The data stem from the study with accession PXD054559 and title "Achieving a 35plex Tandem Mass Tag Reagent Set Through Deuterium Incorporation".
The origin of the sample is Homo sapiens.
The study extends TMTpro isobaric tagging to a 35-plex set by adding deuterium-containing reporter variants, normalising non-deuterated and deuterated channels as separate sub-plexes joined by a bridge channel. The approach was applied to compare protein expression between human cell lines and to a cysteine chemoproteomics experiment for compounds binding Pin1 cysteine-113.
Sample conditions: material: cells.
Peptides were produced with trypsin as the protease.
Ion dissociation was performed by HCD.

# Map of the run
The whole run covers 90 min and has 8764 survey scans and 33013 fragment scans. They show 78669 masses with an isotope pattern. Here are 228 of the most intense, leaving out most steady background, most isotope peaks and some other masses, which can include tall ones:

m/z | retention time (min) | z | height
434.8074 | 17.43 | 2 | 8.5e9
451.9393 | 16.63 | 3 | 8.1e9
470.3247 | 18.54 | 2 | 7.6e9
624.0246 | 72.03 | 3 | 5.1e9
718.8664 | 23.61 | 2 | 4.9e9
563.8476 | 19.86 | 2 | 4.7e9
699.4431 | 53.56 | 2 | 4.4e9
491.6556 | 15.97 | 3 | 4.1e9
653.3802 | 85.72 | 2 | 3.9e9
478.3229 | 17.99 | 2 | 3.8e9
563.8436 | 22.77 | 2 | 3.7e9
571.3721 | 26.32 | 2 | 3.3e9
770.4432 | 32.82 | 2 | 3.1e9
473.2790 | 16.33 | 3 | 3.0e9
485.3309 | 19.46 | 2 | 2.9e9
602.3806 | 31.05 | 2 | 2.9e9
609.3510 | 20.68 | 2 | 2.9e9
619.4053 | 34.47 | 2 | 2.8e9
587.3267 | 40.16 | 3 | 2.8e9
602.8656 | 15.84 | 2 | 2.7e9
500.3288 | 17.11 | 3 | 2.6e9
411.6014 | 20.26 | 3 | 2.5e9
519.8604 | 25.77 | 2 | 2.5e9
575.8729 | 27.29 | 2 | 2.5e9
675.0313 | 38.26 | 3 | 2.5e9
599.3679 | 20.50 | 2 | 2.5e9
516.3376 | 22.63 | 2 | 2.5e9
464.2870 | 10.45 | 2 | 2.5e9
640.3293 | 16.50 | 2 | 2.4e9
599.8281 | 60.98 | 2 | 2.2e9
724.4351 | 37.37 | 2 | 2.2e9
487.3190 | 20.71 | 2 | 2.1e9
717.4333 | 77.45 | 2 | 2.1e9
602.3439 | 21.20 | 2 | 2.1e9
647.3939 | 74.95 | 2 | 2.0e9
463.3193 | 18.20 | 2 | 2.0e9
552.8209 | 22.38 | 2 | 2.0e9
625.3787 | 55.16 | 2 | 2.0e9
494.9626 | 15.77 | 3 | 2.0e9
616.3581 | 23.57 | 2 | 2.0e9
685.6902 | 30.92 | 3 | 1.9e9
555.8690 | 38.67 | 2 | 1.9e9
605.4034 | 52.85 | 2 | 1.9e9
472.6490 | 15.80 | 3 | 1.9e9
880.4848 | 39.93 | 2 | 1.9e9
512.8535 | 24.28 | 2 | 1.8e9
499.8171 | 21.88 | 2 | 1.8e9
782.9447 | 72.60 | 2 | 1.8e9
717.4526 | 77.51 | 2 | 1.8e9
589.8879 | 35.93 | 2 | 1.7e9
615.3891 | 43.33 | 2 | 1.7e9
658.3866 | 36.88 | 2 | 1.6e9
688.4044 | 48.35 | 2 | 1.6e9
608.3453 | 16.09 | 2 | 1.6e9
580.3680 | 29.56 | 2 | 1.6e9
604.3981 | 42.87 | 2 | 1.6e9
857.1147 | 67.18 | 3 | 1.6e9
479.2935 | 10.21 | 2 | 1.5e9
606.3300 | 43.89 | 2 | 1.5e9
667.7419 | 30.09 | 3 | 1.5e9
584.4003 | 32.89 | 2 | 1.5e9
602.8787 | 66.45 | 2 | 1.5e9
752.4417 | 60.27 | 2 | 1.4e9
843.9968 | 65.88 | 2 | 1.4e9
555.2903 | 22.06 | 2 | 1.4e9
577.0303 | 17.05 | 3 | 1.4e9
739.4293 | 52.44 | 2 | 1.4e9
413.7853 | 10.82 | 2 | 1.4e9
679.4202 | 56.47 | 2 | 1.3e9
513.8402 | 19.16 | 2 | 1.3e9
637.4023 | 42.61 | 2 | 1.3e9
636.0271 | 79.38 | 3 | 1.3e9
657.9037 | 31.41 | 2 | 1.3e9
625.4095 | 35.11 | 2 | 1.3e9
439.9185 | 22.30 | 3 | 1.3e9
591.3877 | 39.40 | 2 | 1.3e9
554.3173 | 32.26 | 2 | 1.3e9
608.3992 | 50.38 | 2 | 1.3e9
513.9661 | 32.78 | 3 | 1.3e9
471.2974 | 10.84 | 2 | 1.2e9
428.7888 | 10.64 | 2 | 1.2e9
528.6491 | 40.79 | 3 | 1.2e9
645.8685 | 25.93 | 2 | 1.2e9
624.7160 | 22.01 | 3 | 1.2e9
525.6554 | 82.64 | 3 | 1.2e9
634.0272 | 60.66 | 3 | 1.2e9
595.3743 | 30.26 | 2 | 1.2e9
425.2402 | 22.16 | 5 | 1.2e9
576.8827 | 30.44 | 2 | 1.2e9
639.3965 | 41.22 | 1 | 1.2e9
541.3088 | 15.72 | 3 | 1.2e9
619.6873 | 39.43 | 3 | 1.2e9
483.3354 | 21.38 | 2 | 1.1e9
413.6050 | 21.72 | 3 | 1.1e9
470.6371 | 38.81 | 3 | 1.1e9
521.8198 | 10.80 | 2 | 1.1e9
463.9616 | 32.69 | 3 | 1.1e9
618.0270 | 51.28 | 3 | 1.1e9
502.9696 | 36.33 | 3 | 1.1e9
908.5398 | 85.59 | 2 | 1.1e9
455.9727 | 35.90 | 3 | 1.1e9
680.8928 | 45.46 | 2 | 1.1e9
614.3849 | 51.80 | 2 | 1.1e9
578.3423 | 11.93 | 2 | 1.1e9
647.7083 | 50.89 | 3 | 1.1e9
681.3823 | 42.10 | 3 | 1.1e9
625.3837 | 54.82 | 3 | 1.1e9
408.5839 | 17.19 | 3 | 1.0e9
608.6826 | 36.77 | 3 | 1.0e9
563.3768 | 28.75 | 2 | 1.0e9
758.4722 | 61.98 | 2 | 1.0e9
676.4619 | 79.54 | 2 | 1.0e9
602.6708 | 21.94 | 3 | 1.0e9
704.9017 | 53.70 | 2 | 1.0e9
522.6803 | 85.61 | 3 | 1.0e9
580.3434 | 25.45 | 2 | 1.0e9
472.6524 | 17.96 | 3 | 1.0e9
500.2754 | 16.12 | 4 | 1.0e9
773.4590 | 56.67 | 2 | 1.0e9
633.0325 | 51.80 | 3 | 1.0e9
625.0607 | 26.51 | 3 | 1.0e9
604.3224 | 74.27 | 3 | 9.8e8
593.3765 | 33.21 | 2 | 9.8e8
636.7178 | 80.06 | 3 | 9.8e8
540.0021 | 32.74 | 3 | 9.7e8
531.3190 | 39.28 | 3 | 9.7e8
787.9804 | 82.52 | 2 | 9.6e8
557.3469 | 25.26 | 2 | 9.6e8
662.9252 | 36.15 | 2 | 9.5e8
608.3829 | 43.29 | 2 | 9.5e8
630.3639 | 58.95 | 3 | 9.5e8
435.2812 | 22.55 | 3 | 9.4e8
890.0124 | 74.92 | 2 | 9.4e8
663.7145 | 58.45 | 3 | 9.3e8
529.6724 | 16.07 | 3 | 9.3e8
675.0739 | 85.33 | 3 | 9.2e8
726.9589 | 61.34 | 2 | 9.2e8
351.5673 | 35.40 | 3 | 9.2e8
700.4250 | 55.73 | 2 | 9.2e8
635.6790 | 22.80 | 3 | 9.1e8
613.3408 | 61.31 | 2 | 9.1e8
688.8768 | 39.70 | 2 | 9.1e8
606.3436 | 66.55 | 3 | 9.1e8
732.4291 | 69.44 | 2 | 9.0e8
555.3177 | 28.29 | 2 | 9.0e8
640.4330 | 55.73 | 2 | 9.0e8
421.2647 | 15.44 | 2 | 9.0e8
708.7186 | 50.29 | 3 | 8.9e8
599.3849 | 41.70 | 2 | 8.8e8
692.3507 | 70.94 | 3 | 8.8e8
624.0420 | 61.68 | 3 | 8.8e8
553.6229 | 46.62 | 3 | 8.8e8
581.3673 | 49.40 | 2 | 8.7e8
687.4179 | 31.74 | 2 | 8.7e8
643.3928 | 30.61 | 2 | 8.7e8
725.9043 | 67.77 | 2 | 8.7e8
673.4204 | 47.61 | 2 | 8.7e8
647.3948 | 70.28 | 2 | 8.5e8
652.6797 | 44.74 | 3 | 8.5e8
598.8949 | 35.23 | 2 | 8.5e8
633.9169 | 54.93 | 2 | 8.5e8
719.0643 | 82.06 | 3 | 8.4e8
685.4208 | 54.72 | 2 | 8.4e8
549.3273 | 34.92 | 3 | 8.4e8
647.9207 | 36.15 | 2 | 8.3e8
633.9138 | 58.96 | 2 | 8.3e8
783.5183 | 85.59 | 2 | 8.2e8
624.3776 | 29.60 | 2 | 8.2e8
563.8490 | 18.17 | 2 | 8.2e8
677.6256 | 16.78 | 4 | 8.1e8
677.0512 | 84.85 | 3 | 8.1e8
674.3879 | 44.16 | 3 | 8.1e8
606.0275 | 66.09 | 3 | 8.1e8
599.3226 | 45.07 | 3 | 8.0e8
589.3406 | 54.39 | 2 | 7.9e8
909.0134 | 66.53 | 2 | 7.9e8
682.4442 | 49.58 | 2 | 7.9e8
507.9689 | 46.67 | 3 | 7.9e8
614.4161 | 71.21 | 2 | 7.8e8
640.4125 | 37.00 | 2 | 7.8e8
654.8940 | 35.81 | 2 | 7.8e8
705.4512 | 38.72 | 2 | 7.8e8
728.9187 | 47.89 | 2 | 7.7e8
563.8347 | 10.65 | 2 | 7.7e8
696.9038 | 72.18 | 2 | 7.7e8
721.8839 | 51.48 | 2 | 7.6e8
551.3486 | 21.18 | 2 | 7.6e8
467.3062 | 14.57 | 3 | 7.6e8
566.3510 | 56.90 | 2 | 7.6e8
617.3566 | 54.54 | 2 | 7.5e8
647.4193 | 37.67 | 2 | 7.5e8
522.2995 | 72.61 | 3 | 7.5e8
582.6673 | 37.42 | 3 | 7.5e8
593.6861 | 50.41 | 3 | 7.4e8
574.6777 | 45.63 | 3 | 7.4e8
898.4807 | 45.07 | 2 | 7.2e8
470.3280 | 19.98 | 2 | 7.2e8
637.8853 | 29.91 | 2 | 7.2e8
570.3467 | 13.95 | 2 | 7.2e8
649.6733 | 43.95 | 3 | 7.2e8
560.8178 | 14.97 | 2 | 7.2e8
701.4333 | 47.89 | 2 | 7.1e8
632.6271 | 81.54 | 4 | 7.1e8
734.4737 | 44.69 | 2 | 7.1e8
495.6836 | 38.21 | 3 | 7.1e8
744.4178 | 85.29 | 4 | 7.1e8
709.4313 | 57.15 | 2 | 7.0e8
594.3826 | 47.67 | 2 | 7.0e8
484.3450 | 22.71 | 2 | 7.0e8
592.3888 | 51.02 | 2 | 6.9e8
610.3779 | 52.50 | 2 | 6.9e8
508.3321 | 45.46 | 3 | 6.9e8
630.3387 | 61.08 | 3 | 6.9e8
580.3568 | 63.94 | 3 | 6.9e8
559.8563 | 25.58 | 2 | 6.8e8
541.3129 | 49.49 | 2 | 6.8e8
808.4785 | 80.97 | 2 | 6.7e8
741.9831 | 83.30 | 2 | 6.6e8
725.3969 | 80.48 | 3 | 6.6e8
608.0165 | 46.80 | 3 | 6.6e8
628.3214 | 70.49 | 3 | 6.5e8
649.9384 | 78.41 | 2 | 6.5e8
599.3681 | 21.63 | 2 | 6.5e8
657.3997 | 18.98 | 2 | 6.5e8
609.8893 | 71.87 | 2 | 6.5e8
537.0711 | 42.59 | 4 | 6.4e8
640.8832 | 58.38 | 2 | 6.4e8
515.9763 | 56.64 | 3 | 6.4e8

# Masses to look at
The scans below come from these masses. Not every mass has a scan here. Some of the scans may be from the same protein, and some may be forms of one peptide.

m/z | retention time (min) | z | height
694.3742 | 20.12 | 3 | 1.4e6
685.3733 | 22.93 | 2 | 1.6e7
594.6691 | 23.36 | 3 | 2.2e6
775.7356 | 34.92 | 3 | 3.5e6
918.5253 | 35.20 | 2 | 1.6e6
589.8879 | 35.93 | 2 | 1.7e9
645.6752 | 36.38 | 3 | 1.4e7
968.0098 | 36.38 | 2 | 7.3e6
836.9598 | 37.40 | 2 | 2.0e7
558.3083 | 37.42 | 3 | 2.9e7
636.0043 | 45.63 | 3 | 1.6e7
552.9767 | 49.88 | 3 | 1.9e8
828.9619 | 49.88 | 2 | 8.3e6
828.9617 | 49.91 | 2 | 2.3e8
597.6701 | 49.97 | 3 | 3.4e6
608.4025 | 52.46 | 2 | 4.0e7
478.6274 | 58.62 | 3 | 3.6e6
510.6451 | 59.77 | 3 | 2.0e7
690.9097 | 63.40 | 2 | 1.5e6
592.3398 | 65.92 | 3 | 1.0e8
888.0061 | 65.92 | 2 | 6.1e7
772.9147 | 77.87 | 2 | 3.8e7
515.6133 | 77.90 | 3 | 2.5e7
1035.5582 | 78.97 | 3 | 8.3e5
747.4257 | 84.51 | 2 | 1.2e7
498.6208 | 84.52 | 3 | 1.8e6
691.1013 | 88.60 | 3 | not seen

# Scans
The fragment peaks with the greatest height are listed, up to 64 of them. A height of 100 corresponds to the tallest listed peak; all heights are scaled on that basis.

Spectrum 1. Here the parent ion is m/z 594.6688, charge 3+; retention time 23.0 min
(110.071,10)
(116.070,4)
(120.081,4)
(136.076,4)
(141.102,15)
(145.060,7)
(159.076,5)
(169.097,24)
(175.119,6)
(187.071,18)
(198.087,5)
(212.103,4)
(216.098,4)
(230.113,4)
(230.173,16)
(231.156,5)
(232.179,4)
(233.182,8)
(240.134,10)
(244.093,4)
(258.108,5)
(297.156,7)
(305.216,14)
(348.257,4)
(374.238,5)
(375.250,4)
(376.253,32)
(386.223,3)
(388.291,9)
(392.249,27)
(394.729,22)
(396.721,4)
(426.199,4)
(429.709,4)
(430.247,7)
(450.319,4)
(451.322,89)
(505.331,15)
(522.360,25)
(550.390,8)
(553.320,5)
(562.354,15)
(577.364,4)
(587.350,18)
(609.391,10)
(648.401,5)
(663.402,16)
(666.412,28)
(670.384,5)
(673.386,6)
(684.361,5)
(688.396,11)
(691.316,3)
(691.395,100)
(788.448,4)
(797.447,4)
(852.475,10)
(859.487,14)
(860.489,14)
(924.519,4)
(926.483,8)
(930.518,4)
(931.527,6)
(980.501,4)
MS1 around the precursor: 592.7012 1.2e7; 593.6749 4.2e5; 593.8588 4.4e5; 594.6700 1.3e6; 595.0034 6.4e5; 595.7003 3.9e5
Annotation:
- 451.32: y1 +K[+304.2071]
- 522.36: y2 +A
- 609.39: y3 +S
- 666.41: y4 +G
- 852.48: y6 +GE
- 392.25: b1 +[+304.2071]-S
- 505.33: b2 +L
- 562.35: b3 +G
- 691.40: b4 +E
- 788.45: b5 +P
- 859.49: b6 +A
- 930.52: b7 +A
- 648.40: y4-H2O
- 673.39: b4-H2O
- 663.40: a4
- 141.10: PA-CO internal
- 145.06: GS internal
- 159.08: SA internal
- 169.10: PA internal
- 187.07: GE internal
- 198.09: GSA-H2O internal
- 216.10: GSA internal
- 240.13: PAA internal
- 244.09: GEG internal
- 258.11: AGE internal
- 297.16: PAAG internal
- 426.20: PAAGE internal
- 305.22: cleaved tag
- 860.49: b6 isotope
Interpretation: [+304.2071]-SLGEPAAGEGSAK[+304.2071] (confidence 99%)

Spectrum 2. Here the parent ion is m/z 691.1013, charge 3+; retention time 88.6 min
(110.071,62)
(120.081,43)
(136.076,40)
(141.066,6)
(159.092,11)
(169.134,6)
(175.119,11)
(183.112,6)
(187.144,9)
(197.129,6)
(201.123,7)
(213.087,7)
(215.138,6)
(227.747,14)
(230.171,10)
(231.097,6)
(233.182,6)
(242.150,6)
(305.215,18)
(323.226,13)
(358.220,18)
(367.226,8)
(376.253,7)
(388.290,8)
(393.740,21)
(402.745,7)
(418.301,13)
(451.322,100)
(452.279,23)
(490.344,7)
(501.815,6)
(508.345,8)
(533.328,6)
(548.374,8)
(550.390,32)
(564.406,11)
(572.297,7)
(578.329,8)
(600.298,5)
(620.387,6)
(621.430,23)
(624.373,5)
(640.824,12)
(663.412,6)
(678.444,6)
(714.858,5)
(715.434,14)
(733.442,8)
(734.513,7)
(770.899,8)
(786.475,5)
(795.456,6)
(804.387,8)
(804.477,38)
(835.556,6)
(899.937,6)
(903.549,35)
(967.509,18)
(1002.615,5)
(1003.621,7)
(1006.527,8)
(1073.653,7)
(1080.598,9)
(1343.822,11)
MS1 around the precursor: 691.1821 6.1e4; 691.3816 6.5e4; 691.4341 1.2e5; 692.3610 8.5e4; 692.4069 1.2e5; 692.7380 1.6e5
Annotation:
- 451.32: y1 +K[+304.2071]
- 550.39: y2 +V
- 621.43: y3 +A
- 734.51: y4 +I
- 835.56: y5 +T
- 418.30: b1 +[+304.2071]-I
- 533.33: b2 +D
- 733.44: b4 +IS
- 804.48: b5 +A
- 903.55: b6 +V
- 1002.62: b7 +V
- 1073.65: b8 +A
- 715.43: b4-H2O
- 786.48: b5-H2O
- 136.08: imm(Y)
- 305.22: cleaved tag
- 1003.62: b7 isotope
Interpretation: [+304.2071]-IDISAVVAYTIAVK[+304.2071] (confidence 90%)

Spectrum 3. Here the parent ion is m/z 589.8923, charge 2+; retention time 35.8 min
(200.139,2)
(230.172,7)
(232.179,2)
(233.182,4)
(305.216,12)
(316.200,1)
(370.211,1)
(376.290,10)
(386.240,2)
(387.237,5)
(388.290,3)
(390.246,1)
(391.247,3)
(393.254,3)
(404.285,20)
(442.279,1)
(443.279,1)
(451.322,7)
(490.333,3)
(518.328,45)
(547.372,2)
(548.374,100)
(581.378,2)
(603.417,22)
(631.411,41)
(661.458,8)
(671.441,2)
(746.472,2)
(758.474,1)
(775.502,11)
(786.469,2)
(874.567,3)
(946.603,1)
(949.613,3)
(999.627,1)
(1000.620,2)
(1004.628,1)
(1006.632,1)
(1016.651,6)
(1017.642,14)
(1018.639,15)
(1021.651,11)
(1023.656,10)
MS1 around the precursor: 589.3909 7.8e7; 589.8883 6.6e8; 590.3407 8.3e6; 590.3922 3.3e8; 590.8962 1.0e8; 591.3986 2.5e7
Annotation: none
Interpretation: unidentified

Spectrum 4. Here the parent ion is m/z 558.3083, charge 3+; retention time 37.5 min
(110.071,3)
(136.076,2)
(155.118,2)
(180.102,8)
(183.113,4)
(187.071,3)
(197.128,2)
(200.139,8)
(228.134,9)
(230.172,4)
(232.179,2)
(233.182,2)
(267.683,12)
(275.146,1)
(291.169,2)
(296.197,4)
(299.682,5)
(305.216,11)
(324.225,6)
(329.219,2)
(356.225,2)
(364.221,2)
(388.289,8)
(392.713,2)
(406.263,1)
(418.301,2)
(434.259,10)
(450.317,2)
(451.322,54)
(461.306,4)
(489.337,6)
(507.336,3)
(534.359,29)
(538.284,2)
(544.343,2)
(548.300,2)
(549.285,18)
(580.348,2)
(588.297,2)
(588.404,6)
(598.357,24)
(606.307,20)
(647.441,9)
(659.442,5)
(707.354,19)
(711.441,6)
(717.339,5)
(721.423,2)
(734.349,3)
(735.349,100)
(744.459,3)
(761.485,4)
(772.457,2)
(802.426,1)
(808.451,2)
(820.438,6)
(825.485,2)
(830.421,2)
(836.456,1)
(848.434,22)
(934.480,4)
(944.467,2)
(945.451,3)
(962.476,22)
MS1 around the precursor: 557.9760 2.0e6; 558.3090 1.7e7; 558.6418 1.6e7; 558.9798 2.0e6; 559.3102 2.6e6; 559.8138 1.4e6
Annotation:
- 451.32: y1 +K[+304.2071]
- 598.36: y2 +M[+15.9949]
- 299.68: y2^2+
- 711.44: y3 +L
- 356.23: y3^2+
- 825.49: y4 +N
- 434.26: b1 +[+304.2071]-E
- 549.29: b2 +D
- 606.31: b3 +G
- 735.35: b4 +E
- 848.43: b5 +L
- 962.48: b6 +N
- 534.36: y2-CH4SO
- 580.35: y2-H2O
- 267.68: y2-CH4SO^2+
- 291.17: y2-NH3^2+
- 647.44: y3-CH4SO
- 324.23: y3-CH4SO^2+
- 761.49: y4-CH4SO
- 808.45: y4-NH3
- 588.30: b3-H2O
- 717.34: b4-H2O
- 830.42: b5-H2O
- 944.47: b6-H2O
- 945.45: b6-NH3
- 406.26: a1
- 707.35: a4
- 820.44: a5
- 934.48: a6
- 187.07: GE internal
- 200.14: LN-CO internal
- 228.13: LN internal
- 305.22: cleaved tag
Interpretation: [+304.2071]-EDGELNLM[+15.9949]K[+304.2071] (confidence 99%)

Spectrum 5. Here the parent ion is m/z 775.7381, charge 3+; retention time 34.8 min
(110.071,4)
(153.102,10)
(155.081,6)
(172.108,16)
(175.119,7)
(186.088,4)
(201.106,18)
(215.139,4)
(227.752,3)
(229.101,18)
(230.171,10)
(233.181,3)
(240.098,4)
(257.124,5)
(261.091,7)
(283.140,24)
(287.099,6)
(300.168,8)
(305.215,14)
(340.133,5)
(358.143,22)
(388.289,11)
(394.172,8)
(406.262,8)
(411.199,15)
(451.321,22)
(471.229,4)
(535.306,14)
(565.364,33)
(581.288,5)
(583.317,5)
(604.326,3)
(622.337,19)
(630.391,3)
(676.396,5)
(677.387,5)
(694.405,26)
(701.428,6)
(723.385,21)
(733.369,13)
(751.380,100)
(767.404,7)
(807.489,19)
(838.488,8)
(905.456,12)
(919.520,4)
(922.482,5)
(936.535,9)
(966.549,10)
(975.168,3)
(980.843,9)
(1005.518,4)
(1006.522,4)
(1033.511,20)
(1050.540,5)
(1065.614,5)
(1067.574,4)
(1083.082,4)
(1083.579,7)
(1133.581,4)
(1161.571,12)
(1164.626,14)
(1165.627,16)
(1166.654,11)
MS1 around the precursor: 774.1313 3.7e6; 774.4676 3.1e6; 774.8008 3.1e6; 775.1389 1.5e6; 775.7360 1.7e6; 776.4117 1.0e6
Annotation:
- 451.32: y1 +K[+304.2071]
- 565.36: y2 +N
- 694.41: y3 +E
- 807.49: y4 +L
- 936.54: y5 +E
- 1067.57: y6 +M
- 1164.63: y7 +P
- 406.26: b1 +[+304.2071]-T
- 535.31: b2 +E
- 622.34: b3 +S
- 751.38: b4 +E
- 905.46: b6 +PG
- 1033.51: b7 +Q
- 1161.57: b8 +Q
- 676.40: y3-H2O
- 1050.54: y6-NH3
- 604.33: b3-H2O
- 733.37: b4-H2O
- 723.39: a4
- 1005.52: a7
- 1133.58: a8
- 155.08: PG internal
- 186.09: GQ internal
- 201.11: PM-CO internal
- 229.10: PM internal
- 257.12: QQ internal
- 261.09: ME internal
- 283.14: PGQ internal
- 340.13: PME-H2O internal
- 358.14: PME internal
- 411.20: PGQQ internal
- 471.23: PMEL internal
- 305.22: cleaved tag
- 1006.52: a7 isotope
- 1165.63: y7 isotope
Interpretation: [+304.2071]-TESEPGQQPMELENK[+304.2071] (confidence 99%)

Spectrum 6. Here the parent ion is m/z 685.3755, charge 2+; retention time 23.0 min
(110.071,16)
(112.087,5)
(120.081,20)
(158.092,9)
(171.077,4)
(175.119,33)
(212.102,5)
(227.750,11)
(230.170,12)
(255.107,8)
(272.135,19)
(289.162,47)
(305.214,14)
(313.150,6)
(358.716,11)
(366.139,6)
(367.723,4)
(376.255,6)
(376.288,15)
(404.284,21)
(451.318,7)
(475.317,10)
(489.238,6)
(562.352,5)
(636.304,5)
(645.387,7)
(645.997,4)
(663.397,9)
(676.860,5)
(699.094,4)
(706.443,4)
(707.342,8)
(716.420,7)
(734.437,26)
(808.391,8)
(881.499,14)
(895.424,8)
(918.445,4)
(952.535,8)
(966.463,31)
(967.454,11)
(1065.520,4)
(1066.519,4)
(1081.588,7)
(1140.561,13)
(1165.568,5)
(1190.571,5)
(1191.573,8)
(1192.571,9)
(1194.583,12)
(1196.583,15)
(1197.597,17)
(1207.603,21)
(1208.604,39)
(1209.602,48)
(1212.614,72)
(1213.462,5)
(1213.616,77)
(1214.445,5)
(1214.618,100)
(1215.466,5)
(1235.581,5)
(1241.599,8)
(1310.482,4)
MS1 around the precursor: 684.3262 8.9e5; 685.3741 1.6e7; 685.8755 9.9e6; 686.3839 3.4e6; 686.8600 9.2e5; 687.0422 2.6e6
Annotation:
- 175.12: y1 +R
- 289.16: y2 +N
- 489.24: y4 +AE
- 636.30: y5 +F
- 707.34: y6 +A
- 808.39: y7 +T
- 895.42: y8 +S
- 966.46: y9 +A
- 404.28: b1 +[+304.2071]-V
- 475.32: b2 +A
- 562.35: b3 +S
- 663.40: b4 +T
- 734.44: b5 +A
- 881.50: b6 +F
- 952.54: b7 +A
- 1081.59: b8 +E
- 158.09: y1-NH3
- 272.14: y2-NH3
- 645.39: b4-H2O
- 716.42: b5-H2O
- 376.29: a1
- 706.44: a5
- 676.86: prec-NH3^2+
- 112.09: imm(R-NH3)
- 120.08: imm(F)
- 305.21: cleaved tag
Interpretation: [+304.2071]-VASTAFAENR (confidence 99%)

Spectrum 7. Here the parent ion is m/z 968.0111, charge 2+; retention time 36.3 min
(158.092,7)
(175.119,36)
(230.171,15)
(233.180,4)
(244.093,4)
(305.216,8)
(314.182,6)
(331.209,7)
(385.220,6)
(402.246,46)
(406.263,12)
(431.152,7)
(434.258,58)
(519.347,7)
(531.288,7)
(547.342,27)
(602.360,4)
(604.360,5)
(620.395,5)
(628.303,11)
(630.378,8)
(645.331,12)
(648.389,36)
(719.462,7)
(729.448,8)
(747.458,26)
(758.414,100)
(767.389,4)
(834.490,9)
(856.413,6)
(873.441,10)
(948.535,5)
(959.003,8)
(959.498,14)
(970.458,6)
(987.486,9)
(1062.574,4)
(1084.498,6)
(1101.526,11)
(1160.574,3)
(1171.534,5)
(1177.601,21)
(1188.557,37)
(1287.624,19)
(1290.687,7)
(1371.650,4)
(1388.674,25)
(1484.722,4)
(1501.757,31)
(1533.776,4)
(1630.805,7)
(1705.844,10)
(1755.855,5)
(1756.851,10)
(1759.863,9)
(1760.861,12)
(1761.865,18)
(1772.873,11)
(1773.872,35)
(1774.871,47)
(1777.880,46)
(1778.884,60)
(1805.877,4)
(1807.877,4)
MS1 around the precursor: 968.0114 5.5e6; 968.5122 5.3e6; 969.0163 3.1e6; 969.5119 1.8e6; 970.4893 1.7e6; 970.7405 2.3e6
Annotation:
- 175.12: y1 +R
- 331.21: y3 +GV
- 402.25: y4 +A
- 531.29: y5 +E
- 645.33: y6 +N
- 758.41: y7 +I
- 873.44: y8 +D
- 987.49: y9 +N
- 1101.53: y10 +N
- 1188.56: y11 +S
- 1287.62: y12 +V
- 1388.67: y13 +T
- 1501.76: y14 +L
- 434.26: b1 +[+304.2071]-E
- 547.34: b2 +L
- 648.39: b3 +T
- 747.46: b4 +V
- 834.49: b5 +S
- 948.54: b6 +N
- 1062.57: b7 +N
- 1177.60: b8 +D
- 1290.69: b9 +I
- 1533.78: b11 +NE
- 158.09: y1-NH3
- 314.18: y3-NH3
- 385.22: y4-NH3
- 628.30: y6-NH3
- 856.41: y8-NH3
- 970.46: y9-NH3
- 1084.50: y10-NH3
- 1171.53: y11-NH3
- 1371.65: y13-NH3
- 1484.72: y14-NH3
- 630.38: b3-H2O
- 729.45: b4-H2O
- 1160.57: b8-NH3
- 406.26: a1
- 519.35: a2
- 620.40: a3
- 719.46: a4
- 959.00: prec-H2O^2+
- 959.50: prec-NH3^2+
- 244.09: NE internal
- 431.15: SNND internal
- 305.22: cleaved tag
Interpretation: [+304.2071]-ELTVSNNDINEAGVR (confidence 99%)

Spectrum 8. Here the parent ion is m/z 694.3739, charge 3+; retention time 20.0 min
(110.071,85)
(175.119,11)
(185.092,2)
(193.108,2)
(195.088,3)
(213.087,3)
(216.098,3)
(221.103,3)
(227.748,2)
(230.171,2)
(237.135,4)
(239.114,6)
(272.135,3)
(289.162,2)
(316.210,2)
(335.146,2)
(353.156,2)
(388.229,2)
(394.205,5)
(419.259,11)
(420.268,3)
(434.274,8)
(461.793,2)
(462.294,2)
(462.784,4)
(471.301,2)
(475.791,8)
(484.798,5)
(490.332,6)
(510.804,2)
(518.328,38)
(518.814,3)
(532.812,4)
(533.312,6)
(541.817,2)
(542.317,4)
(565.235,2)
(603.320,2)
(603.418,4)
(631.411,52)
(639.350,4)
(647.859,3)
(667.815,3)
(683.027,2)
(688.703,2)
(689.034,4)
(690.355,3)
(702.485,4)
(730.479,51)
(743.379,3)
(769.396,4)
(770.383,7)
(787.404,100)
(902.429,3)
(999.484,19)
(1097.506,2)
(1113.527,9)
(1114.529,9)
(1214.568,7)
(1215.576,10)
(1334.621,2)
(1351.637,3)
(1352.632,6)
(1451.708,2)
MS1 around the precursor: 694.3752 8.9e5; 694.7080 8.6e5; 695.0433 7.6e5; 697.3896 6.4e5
Annotation:
- 175.12: y1 +R
- 289.16: y2 +N
- 388.23: y3 +V
- 603.32: y5 +NT
- 690.36: y6 +S
- 787.40: y7 +P
- 394.21: y7^2+
- 902.43: y8 +D
- 999.48: y9 +P
- 1113.53: y10 +N
- 1214.57: y11 +T
- 1351.64: y12 +H
- 419.26: b1 +[+304.2071]-N
- 518.33: b2 +V
- 631.41: b3 +I
- 730.48: b4 +V
- 434.27: b5^2+ +H
- 484.80: b6^2+ +T
- 541.82: b7^2+ +N
- 647.86: b9^2+ +PD
- 272.14: y2-NH3
- 769.40: y7-H2O
- 770.38: y7-NH3
- 1334.62: y12-NH3
- 667.82: y12-NH3^2+
- 475.79: b6-H2O^2+
- 532.81: b7-H2O^2+
- 533.31: b7-NH3^2+
- 639.35: b9-NH3^2+
- 490.33: a2
- 603.42: a3
- 702.49: a4
- 688.70: prec-NH3^3+
- 185.09: PS internal
- 213.09: PD internal
- 216.10: TN internal
- 221.10: HT-H2O internal
- 237.14: VH internal
- 239.11: HT internal
- 335.15: HTN-H2O internal
- 353.16: HTN internal
- 110.07: imm(H)
- 689.03: prec-NH3^3+ isotope
- 1114.53: y10 isotope
- 1215.58: y11 isotope
Interpretation: [+304.2071]-NVIVHTNPDPSNTVNR (confidence 99%)

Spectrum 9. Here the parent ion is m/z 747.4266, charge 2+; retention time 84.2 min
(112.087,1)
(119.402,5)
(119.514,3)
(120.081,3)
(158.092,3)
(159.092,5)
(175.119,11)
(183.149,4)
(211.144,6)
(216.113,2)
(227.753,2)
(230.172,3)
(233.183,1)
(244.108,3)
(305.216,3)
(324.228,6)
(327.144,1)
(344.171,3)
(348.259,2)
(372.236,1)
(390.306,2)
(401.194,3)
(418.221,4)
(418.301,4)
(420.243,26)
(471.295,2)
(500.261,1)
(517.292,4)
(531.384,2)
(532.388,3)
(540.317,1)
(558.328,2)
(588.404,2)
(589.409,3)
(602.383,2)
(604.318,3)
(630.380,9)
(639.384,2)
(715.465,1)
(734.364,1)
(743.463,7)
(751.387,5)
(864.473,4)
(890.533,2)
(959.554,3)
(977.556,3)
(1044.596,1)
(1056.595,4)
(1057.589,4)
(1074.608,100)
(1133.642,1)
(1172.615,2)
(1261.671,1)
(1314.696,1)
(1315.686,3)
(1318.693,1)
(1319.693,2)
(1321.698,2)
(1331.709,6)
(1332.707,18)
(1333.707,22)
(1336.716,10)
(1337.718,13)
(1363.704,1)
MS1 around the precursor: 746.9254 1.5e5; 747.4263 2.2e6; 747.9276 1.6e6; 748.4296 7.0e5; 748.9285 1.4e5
Annotation:
- 175.12: y1 +R
- 418.22: y3 +GW
- 604.32: y5 +SV
- 751.39: y6 +F
- 864.47: y7 +I
- 1074.61: y9 +PI
- 420.24: b1 +[+304.2071]-D
- 517.29: b2 +P
- 630.38: b3 +I
- 743.46: b4 +I
- 890.53: b5 +F
- 977.56: b6 +S
- 1133.64: b8 +VG
- 158.09: y1-NH3
- 344.17: y2-NH3
- 401.19: y3-NH3
- 500.26: y4-NH3
- 734.36: y6-NH3
- 1056.60: y9-H2O
- 1057.59: y9-NH3
- 959.55: b6-H2O
- 602.38: a3
- 715.47: a4
- 183.15: PI-CO internal
- 211.14: PI internal
- 216.11: GW-CO internal
- 244.11: GW internal
- 324.23: PII internal
- 471.30: PIIF internal
- 558.33: PIIFS internal
- 112.09: imm(R-NH3)
- 120.08: imm(F)
- 159.09: imm(W)
- 305.22: cleaved tag
Interpretation: [+304.2071]-DPIIFSVGWR (confidence 99%)

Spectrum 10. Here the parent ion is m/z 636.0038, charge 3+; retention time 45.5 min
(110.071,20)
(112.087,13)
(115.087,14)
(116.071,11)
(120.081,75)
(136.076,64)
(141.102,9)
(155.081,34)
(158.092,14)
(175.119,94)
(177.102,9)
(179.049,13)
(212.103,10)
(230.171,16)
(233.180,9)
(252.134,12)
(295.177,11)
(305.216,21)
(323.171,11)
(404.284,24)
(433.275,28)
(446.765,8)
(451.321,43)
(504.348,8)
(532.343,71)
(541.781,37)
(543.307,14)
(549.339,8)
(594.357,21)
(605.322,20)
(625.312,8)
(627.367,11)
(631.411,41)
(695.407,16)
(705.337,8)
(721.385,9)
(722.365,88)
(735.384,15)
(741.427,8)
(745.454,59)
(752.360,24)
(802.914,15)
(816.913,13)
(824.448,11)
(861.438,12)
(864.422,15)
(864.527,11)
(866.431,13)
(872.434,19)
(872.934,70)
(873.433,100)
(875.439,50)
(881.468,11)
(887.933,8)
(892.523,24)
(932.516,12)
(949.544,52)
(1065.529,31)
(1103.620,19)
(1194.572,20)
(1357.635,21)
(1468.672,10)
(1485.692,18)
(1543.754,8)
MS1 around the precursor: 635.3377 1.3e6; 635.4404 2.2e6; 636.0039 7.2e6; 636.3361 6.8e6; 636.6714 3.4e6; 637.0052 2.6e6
Annotation:
- 175.12: y1 +R
- 625.31: y5
- 722.37: y6 +P
- 541.78: y9^2+ +GFR
- 404.28: b1 +[+304.2071]-V
- 532.34: b2 +Q
- 695.41: b3 +Y
- 824.45: b4 +E
- 881.47: b5 +G
- 735.38: b10^2+
- 816.91: b11^2+ +Y
- 158.09: y1-NH3
- 705.34: y6-NH3
- 861.44: y7-NH3
- 1065.53: y9-NH3
- 1194.57: y10-NH3
- 1357.64: y11-NH3
- 1485.69: y12-NH3
- 504.35: a2
- 155.08: PG internal
- 112.09: imm(R-NH3)
- 120.08: imm(F)
- 136.08: imm(Y)
- 305.22: cleaved tag
Interpretation: [+304.2071]-VQYEGFRPGMYVR (confidence 99%)

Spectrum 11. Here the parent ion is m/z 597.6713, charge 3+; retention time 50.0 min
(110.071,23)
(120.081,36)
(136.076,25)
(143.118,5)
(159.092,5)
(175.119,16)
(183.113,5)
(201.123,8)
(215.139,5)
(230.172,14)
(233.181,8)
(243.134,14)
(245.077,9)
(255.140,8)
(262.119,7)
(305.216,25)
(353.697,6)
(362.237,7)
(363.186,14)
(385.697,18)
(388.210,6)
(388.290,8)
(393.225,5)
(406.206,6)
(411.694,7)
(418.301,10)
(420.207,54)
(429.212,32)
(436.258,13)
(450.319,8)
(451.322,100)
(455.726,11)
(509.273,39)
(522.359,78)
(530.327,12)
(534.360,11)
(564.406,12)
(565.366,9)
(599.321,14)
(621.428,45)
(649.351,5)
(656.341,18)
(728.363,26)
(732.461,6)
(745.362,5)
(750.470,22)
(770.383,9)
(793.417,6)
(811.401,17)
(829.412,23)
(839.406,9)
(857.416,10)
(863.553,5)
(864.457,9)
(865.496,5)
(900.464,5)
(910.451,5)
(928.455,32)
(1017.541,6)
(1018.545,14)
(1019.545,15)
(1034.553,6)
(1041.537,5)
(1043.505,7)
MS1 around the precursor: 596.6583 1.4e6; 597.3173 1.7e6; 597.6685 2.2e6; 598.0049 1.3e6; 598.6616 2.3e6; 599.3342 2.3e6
Annotation:
- 451.32: y1 +K[+304.2071]
- 522.36: y2 +A
- 621.43: y3 +V
- 750.47: y4 +E
- 863.55: y5 +L
- 362.24: b1 +[+304.2071]-G
- 509.27: b2 +M[+15.9949]
- 656.34: b3 +F
- 770.38: b4 +N
- 857.42: b5 +S
- 928.46: b6 +A
- 1041.54: b7 +L
- 732.46: y4-H2O
- 793.42: b5-CH4SO
- 839.41: b5-H2O
- 864.46: b6-CH4SO
- 910.45: b6-H2O
- 900.46: a6
- 215.14: LE-CO internal
- 243.13: LE internal
- 262.12: FN internal
- 120.08: imm(F)
- 305.22: cleaved tag
Interpretation: [+304.2071]-GM[+15.9949]FNSALEVAK[+304.2071] (confidence 99%)

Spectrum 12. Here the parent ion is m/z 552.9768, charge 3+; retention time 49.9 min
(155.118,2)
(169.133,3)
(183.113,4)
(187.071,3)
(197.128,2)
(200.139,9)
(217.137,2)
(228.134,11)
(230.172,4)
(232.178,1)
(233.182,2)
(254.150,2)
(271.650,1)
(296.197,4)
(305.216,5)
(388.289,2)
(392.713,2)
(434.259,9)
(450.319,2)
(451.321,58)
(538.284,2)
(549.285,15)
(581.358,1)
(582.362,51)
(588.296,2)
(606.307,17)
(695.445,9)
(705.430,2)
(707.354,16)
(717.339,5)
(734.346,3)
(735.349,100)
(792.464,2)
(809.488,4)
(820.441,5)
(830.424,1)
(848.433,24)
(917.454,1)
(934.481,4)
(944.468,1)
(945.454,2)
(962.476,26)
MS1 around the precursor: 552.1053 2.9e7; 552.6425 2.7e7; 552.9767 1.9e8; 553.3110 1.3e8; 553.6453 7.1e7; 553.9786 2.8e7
Compared with scan 4, the neutral mass is about 15.99 Da lighter. The peaks in common include that scan's b1, b2, b3, b4, b5, b6 and y1. Shifted by that mass: that scan's y2 to 582.36, y3 to 695.45, y4 to 809.49.
Annotation:
- 451.32: y1 +K[+304.2071]
- 582.36: y2 +M
- 695.45: y3 +L
- 809.49: y4 +N
- 434.26: b1 +[+304.2071]-E
- 549.29: b2 +D
- 606.31: b3 +G
- 735.35: b4 +E
- 848.43: b5 +L
- 962.48: b6 +N
- 792.46: y4-NH3
- 588.30: b3-H2O
- 717.34: b4-H2O
- 830.42: b5-H2O
- 944.47: b6-H2O
- 945.45: b6-NH3
- 707.35: a4
- 820.44: a5
- 934.48: a6
- 187.07: GE internal
- 200.14: LN-CO internal
- 228.13: LN internal
- 305.22: cleaved tag
Interpretation: [+304.2071]-EDGELNLMK[+304.2071] (confidence 99%)

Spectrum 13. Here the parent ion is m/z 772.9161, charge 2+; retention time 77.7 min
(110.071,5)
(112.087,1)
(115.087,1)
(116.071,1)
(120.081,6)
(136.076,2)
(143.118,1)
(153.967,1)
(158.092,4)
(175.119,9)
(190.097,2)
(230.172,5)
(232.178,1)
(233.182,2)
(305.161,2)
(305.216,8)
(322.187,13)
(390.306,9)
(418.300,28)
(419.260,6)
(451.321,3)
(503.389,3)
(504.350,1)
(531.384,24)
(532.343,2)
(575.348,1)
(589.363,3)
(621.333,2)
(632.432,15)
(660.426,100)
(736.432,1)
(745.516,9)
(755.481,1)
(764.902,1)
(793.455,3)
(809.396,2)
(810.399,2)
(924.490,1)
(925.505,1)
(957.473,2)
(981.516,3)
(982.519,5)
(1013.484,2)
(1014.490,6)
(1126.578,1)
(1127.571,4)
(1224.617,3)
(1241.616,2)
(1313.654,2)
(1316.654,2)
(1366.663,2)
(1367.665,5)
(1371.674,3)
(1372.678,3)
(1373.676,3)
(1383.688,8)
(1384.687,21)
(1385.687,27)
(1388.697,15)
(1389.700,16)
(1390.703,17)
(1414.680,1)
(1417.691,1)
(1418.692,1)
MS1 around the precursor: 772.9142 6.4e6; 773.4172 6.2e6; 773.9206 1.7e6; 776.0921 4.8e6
Annotation:
- 175.12: y1 +R
- 322.19: y2 +F
- 621.33: y5 +GIE
- 809.40: y7 +GM
- 1013.48: y9 +GF
- 1126.58: y10 +L
- 419.26: b1 +[+304.2071]-N
- 532.34: b2 +L
- 589.36: b3 +G
- 736.43: b4 +F
- 793.46: b5 +G
- 924.49: b6 +M
- 981.52: b7 +G
- 158.09: y1-NH3
- 305.16: y2-NH3
- 504.35: a2
- 112.09: imm(R-NH3)
- 120.08: imm(F)
- 305.22: cleaved tag
Interpretation: [+304.2071]-NLGFGMGIEFR (confidence 90%)

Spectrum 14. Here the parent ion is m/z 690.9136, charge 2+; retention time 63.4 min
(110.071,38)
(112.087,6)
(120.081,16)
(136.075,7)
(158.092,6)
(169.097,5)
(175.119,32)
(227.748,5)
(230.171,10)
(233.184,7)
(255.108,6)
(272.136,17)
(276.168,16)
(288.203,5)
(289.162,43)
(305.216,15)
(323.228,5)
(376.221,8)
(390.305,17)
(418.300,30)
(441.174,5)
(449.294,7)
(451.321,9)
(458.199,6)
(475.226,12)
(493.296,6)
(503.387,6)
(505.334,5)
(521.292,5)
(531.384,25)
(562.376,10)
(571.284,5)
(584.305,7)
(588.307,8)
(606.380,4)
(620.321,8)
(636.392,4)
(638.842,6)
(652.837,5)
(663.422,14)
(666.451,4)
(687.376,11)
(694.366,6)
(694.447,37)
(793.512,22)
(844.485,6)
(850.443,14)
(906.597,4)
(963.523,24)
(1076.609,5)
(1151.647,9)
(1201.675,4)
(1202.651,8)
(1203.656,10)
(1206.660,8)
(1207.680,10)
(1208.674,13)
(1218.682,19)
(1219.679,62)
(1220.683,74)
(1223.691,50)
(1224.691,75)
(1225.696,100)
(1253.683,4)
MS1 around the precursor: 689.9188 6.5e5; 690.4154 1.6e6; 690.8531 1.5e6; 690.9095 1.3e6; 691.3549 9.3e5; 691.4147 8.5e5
Annotation:
- 175.12: y1 +R
- 289.16: y2 +N
- 475.23: y4 +GE
- 588.31: y5 +I
- 687.38: y6 +V
- 850.44: y7 +Y
- 963.52: y8 +I
- 418.30: b1 +[+304.2071]-L
- 531.38: b2 +I
- 694.45: b3 +Y
- 793.51: b4 +V
- 906.60: b5 +I
- 158.09: y1-NH3
- 272.14: y2-NH3
- 458.20: y4-NH3
- 571.28: y5-NH3
- 390.31: a1
- 503.39: a2
- 666.45: a3
- 376.22: IYV internal
- 112.09: imm(R-NH3)
- 136.08: imm(Y)
- 305.22: cleaved tag
Interpretation: [+304.2071]-LIYVIGENR (confidence 99%)

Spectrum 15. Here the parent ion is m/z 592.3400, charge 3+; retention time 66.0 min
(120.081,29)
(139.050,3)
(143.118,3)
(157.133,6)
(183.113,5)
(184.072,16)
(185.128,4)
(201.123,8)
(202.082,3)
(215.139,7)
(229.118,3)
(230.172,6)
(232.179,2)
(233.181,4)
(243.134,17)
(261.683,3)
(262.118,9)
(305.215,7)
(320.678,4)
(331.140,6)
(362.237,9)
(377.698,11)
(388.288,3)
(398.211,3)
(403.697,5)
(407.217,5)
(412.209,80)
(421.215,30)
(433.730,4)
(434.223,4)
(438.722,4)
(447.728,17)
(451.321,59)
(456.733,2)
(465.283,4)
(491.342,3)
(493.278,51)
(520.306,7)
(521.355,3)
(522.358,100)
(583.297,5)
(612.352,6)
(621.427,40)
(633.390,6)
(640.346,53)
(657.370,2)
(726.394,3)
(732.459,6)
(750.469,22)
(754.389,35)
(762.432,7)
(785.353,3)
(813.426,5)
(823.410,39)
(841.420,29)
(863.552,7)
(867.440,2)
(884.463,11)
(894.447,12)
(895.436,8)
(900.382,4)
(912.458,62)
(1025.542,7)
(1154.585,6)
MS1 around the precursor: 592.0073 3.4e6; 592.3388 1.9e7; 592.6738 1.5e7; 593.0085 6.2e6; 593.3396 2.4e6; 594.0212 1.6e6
Compared with scan 11, the neutral mass is about 15.99 Da lighter. Shared peaks include that scan's b1, y1, y2, y3, y4 and y5. Moved by the same mass: that scan's b2 to 493.28, b3 to 640.35, b4 to 754.39, b5 to 841.42, b6 to 912.46.
Annotation:
- 451.32: y1 +K[+304.2071]
- 522.36: y2 +A
- 261.68: y2^2+
- 621.43: y3 +V
- 750.47: y4 +E
- 863.55: y5 +L
- 362.24: b1 +[+304.2071]-G
- 493.28: b2 +M
- 640.35: b3 +F
- 754.39: b4 +N
- 841.42: b5 +S
- 912.46: b6 +A
- 1025.54: b7 +L
- 1154.59: b8 +E
- 732.46: y4-H2O
- 823.41: b5-H2O
- 894.45: b6-H2O
- 895.44: b6-NH3
- 465.28: a2
- 612.35: a3
- 726.39: a4
- 813.43: a5
- 884.46: a6
- 157.13: AL-CO internal
- 184.07: NS-H2O internal
- 185.13: AL internal
- 201.12: EV-CO internal
- 202.08: NS internal
- 215.14: LE-CO internal
- 229.12: EV internal
- 243.13: LE internal
- 262.12: FN internal
- 120.08: imm(F)
- 305.22: cleaved tag
Interpretation: [+304.2071]-GMFNSALEVAK[+304.2071] (confidence 99%)
Likely interfering peptide: [+304.2071]-TGGLEIDSDFGGFR [z=3] - b3 520.31, y5 583.30, b4 633.39, b5 762.43, y7 785.35, y8 900.38

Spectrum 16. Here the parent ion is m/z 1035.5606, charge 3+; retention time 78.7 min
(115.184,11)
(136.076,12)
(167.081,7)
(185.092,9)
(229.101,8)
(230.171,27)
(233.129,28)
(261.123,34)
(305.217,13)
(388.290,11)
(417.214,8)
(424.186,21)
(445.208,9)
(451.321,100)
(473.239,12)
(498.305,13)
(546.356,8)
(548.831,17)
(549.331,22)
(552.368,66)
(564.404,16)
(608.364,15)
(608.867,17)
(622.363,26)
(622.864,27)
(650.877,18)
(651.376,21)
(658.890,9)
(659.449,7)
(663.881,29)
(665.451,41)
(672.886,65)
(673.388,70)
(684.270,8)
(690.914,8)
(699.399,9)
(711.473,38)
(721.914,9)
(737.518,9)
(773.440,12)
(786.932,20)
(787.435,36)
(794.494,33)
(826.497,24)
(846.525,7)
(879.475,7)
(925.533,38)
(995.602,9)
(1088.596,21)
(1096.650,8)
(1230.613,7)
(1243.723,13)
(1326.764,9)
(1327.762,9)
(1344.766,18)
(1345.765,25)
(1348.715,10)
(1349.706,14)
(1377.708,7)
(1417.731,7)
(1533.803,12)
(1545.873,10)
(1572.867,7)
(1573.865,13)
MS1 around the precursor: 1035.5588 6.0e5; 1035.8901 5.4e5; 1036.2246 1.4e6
Annotation:
- 451.32: y1 +K[+304.2071]
- 552.37: y2 +T
- 665.45: y3 +L
- 794.49: y4 +E
- 925.53: y5 +M
- 1088.60: y6 +Y
- 1348.72: y8 +PY
- 737.52: b1 +[+304.2071]-K[+304.2071]
- 995.60: b3 +EE
- 498.31: b3^2+
- 1096.65: b4 +T
- 548.83: b4^2+
- 1243.72: b5 +F
- 622.36: b5^2+
- 1344.77: b6 +T
- 672.89: b6^2+
- 1572.87: b8 +PM
- 786.93: b8^2+
- 1417.73: y9-H2O
- 1326.76: b6-H2O
- 663.88: b6-H2O^2+
- 167.08: PS-H2O internal
- 185.09: PS internal
- 229.10: PM internal
- 233.13: PY-CO internal
- 261.12: PY internal
- 424.19: PYY internal
- 445.21: PSPY internal
- 684.27: PYYME internal
- 136.08: imm(Y)
- 305.22: cleaved tag
- 549.33: b4^2+ isotope
- 622.86: b5^2+ isotope
- 673.39: b6^2+ isotope
- 787.44: b8^2+ isotope
- 1327.76: b6-H2O isotope
- 1345.77: b6 isotope
Interpretation: [+304.2071]-K[+304.2071]EETFTPMPSPYYMELTK[+304.2071] (confidence 99%)

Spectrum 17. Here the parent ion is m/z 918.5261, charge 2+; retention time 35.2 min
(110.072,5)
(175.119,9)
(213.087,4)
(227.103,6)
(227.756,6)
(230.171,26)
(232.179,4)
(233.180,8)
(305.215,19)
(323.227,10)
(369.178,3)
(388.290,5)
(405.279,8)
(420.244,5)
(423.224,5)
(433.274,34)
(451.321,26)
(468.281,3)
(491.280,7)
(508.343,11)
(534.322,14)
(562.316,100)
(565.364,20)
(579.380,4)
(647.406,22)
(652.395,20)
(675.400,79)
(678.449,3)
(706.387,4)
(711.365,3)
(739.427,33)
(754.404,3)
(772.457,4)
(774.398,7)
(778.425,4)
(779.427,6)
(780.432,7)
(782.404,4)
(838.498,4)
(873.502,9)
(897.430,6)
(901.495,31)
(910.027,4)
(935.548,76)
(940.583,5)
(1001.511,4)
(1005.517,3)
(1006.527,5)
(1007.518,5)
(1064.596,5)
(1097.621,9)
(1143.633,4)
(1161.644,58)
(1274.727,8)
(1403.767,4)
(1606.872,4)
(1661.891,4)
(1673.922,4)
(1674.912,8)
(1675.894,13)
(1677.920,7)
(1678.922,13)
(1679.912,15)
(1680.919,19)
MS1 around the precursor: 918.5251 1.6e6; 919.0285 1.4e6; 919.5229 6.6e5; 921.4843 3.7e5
Annotation:
- 451.32: y1 +K[+304.2071]
- 508.34: y2 +G
- 565.36: y3 +G
- 652.40: y4 +S
- 739.43: y5 +S
- 838.50: y6 +V
- 935.55: y7 +P
- 468.28: y7^2+
- 1064.60: y8 +E
- 1161.64: y9 +P
- 1274.73: y10 +L
- 1403.77: y11 +E
- 433.27: b1 +[+304.2071]-Q
- 562.32: b2 +E
- 675.40: b3 +L
- 772.46: b4 +P
- 901.50: b5 +E
- 1097.62: b7 +PV
- 1143.63: y9-H2O
- 405.28: a1
- 534.32: a2
- 647.41: a3
- 873.50: a5
- 227.10: PE internal
- 423.22: PEPV internal
- 305.22: cleaved tag
Interpretation: [+304.2071]-QELPEPVSSGGK[+304.2071] (confidence 99%)

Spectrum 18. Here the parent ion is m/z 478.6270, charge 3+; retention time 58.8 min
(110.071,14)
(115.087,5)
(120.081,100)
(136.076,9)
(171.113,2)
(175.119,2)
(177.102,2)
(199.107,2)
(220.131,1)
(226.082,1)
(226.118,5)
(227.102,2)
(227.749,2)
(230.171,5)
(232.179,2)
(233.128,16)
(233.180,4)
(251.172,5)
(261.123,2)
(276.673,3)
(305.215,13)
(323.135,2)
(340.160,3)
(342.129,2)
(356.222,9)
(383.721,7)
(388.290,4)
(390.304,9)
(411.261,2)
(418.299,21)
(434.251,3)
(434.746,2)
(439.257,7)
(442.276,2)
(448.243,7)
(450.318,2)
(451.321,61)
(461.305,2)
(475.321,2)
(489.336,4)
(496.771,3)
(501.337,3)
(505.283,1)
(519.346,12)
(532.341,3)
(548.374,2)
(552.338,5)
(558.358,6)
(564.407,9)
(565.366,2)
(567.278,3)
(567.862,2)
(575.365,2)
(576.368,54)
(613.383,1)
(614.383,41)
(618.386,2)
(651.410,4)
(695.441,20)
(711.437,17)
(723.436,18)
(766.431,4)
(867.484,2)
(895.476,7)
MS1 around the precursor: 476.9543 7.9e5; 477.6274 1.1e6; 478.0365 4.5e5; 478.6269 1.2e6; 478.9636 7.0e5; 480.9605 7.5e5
Annotation:
- 451.32: y1 +K[+304.2071]
- 614.38: y2 +Y
- 711.44: y3 +P
- 356.22: y3^2+
- 418.30: b1 +[+304.2071]-L
- 519.35: b2 +T
- 576.37: b3 +G
- 723.44: b4 +F
- 501.34: b2-H2O
- 558.36: b3-H2O
- 390.30: a1
- 548.37: a3
- 695.44: a4
- 233.13: PY-CO internal
- 261.12: PY internal
- 120.08: imm(F)
- 136.08: imm(Y)
- 305.22: cleaved tag
Interpretation: [+304.2071]-LTGFPYK[+304.2071] (confidence 98%)

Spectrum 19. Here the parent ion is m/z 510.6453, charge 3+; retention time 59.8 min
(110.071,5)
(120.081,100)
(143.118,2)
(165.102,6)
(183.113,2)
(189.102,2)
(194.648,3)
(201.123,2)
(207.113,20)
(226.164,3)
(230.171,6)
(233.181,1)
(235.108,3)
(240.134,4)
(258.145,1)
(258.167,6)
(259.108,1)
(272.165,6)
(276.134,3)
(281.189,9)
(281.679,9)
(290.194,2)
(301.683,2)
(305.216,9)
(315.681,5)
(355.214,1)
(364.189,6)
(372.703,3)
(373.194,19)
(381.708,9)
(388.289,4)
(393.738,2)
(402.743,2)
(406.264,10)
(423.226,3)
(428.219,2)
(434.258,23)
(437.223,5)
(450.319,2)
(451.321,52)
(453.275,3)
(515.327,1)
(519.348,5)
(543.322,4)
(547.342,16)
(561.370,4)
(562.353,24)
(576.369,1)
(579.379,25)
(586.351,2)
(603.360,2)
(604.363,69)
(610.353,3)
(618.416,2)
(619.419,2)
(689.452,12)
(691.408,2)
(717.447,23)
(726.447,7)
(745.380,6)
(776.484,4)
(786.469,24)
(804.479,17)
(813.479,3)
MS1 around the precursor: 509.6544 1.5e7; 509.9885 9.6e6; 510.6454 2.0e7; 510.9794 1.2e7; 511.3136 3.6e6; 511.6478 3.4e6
Annotation:
- 451.32: y1 +K[+304.2071]
- 226.16: y1^2+
- 579.38: y2 +Q
- 290.19: y2^2+
- 726.45: y3 +F
- 813.48: y4 +S
- 434.26: b1 +[+304.2071]-E
- 547.34: b2 +L
- 604.36: b3 +G
- 717.45: b4 +L
- 804.48: b5 +S
- 561.37: y2-H2O
- 562.35: y2-NH3
- 281.68: y2-NH3^2+
- 355.21: y3-NH3^2+
- 586.35: b3-H2O
- 786.47: b5-H2O
- 406.26: a1
- 519.35: a2
- 576.37: a3
- 689.45: a4
- 776.48: a5
- 183.11: LS-H2O internal
- 201.12: LS internal
- 207.11: SF-CO internal
- 235.11: SF internal
- 240.13: GLS-H2O internal
- 258.15: GLS internal
- 276.13: FQ internal
- 120.08: imm(F)
- 305.22: cleaved tag
Interpretation: [+304.2071]-ELGLSFQK[+304.2071] (confidence 99%)

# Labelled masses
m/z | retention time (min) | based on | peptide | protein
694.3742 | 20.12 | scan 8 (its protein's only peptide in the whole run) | [+304.2071]-NVIVHTNPDPSNTVNR | NHS (rests on one peptide)
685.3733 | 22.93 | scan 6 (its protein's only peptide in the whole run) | [+304.2071]-VASTAFAENR | USP1 (rests on one peptide)
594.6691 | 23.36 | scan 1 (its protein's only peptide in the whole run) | [+304.2071]-SLGEPAAGEGSAK[+304.2071] | RPP25 (rests on one peptide)
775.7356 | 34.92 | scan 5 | [+304.2071]-TESEPGQQPMELENK[+304.2071] | FASTKD5
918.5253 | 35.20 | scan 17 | [+304.2071]-QELPEPVSSGGK[+304.2071] | FAM193B
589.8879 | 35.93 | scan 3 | unknown | -
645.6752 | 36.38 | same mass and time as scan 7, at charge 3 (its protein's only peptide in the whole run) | [+304.2071]-ELTVSNNDINEAGVR | RNH1 (rests on one peptide)
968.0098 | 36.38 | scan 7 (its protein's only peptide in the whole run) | [+304.2071]-ELTVSNNDINEAGVR | RNH1 (rests on one peptide)
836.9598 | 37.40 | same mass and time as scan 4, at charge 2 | [+304.2071]-EDGELNLM[+15.9949]K[+304.2071] | SUPT16H
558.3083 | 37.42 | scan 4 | [+304.2071]-EDGELNLM[+15.9949]K[+304.2071] | SUPT16H
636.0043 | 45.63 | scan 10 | [+304.2071]-VQYEGFRPGMYVR | BMS1
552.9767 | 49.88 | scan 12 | [+304.2071]-EDGELNLMK[+304.2071] | SUPT16H
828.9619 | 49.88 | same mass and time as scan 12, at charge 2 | [+304.2071]-EDGELNLMK[+304.2071] | SUPT16H
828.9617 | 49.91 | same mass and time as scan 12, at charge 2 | [+304.2071]-EDGELNLMK[+304.2071] | SUPT16H
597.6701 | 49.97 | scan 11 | [+304.2071]-GM[+15.9949]FNSALEVAK[+304.2071] | BMS1
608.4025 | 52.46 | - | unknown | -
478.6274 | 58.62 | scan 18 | [+304.2071]-LTGFPYK[+304.2071] | BMS1
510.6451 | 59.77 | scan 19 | [+304.2071]-ELGLSFQK[+304.2071] | PALS1
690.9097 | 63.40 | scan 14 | [+304.2071]-LIYVIGENR | FASTKD5
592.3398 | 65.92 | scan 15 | [+304.2071]-GMFNSALEVAK[+304.2071] | BMS1
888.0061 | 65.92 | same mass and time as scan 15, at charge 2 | [+304.2071]-GMFNSALEVAK[+304.2071] | BMS1
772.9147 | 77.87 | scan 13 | [+304.2071]-NLGFGMGIEFR | SUPT16H
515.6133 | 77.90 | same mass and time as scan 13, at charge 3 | [+304.2071]-NLGFGMGIEFR | SUPT16H
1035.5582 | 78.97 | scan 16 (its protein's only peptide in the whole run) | [+304.2071]-K[+304.2071]EETFTPMPSPYYMELTK[+304.2071] | GINS2 (rests on one peptide)
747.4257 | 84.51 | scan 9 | [+304.2071]-DPIIFSVGWR | BMS1
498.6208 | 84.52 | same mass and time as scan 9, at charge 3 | [+304.2071]-DPIIFSVGWR | BMS1
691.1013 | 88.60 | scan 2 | [+304.2071]-IDISAVVAYTIAVK[+304.2071] | SUPT16H

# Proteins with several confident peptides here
- Scans 2, 4, 12 and 13: 3 peptides of FACT complex subunit SPT16 (SUPT16H, Q9Y5B9). These scans cover residues 162-184 and 347-357 of its 1047 residues.
- Scans 5 and 14: 2 peptides of FAST kinase domain-containing protein 5, mitochondrial (FASTKD5, Q7L8L6). These scans cover residues 284-292 and 646-660 of its 764 residues.
- Scans 9, 10, 11, 15 and 18: 4 peptides of Ribosome biogenesis protein BMS1 homolog (BMS1, Q14692). These scans cover residues 875-887, 940-949, 1029-1035 and 1045-1055 of its 1282 residues.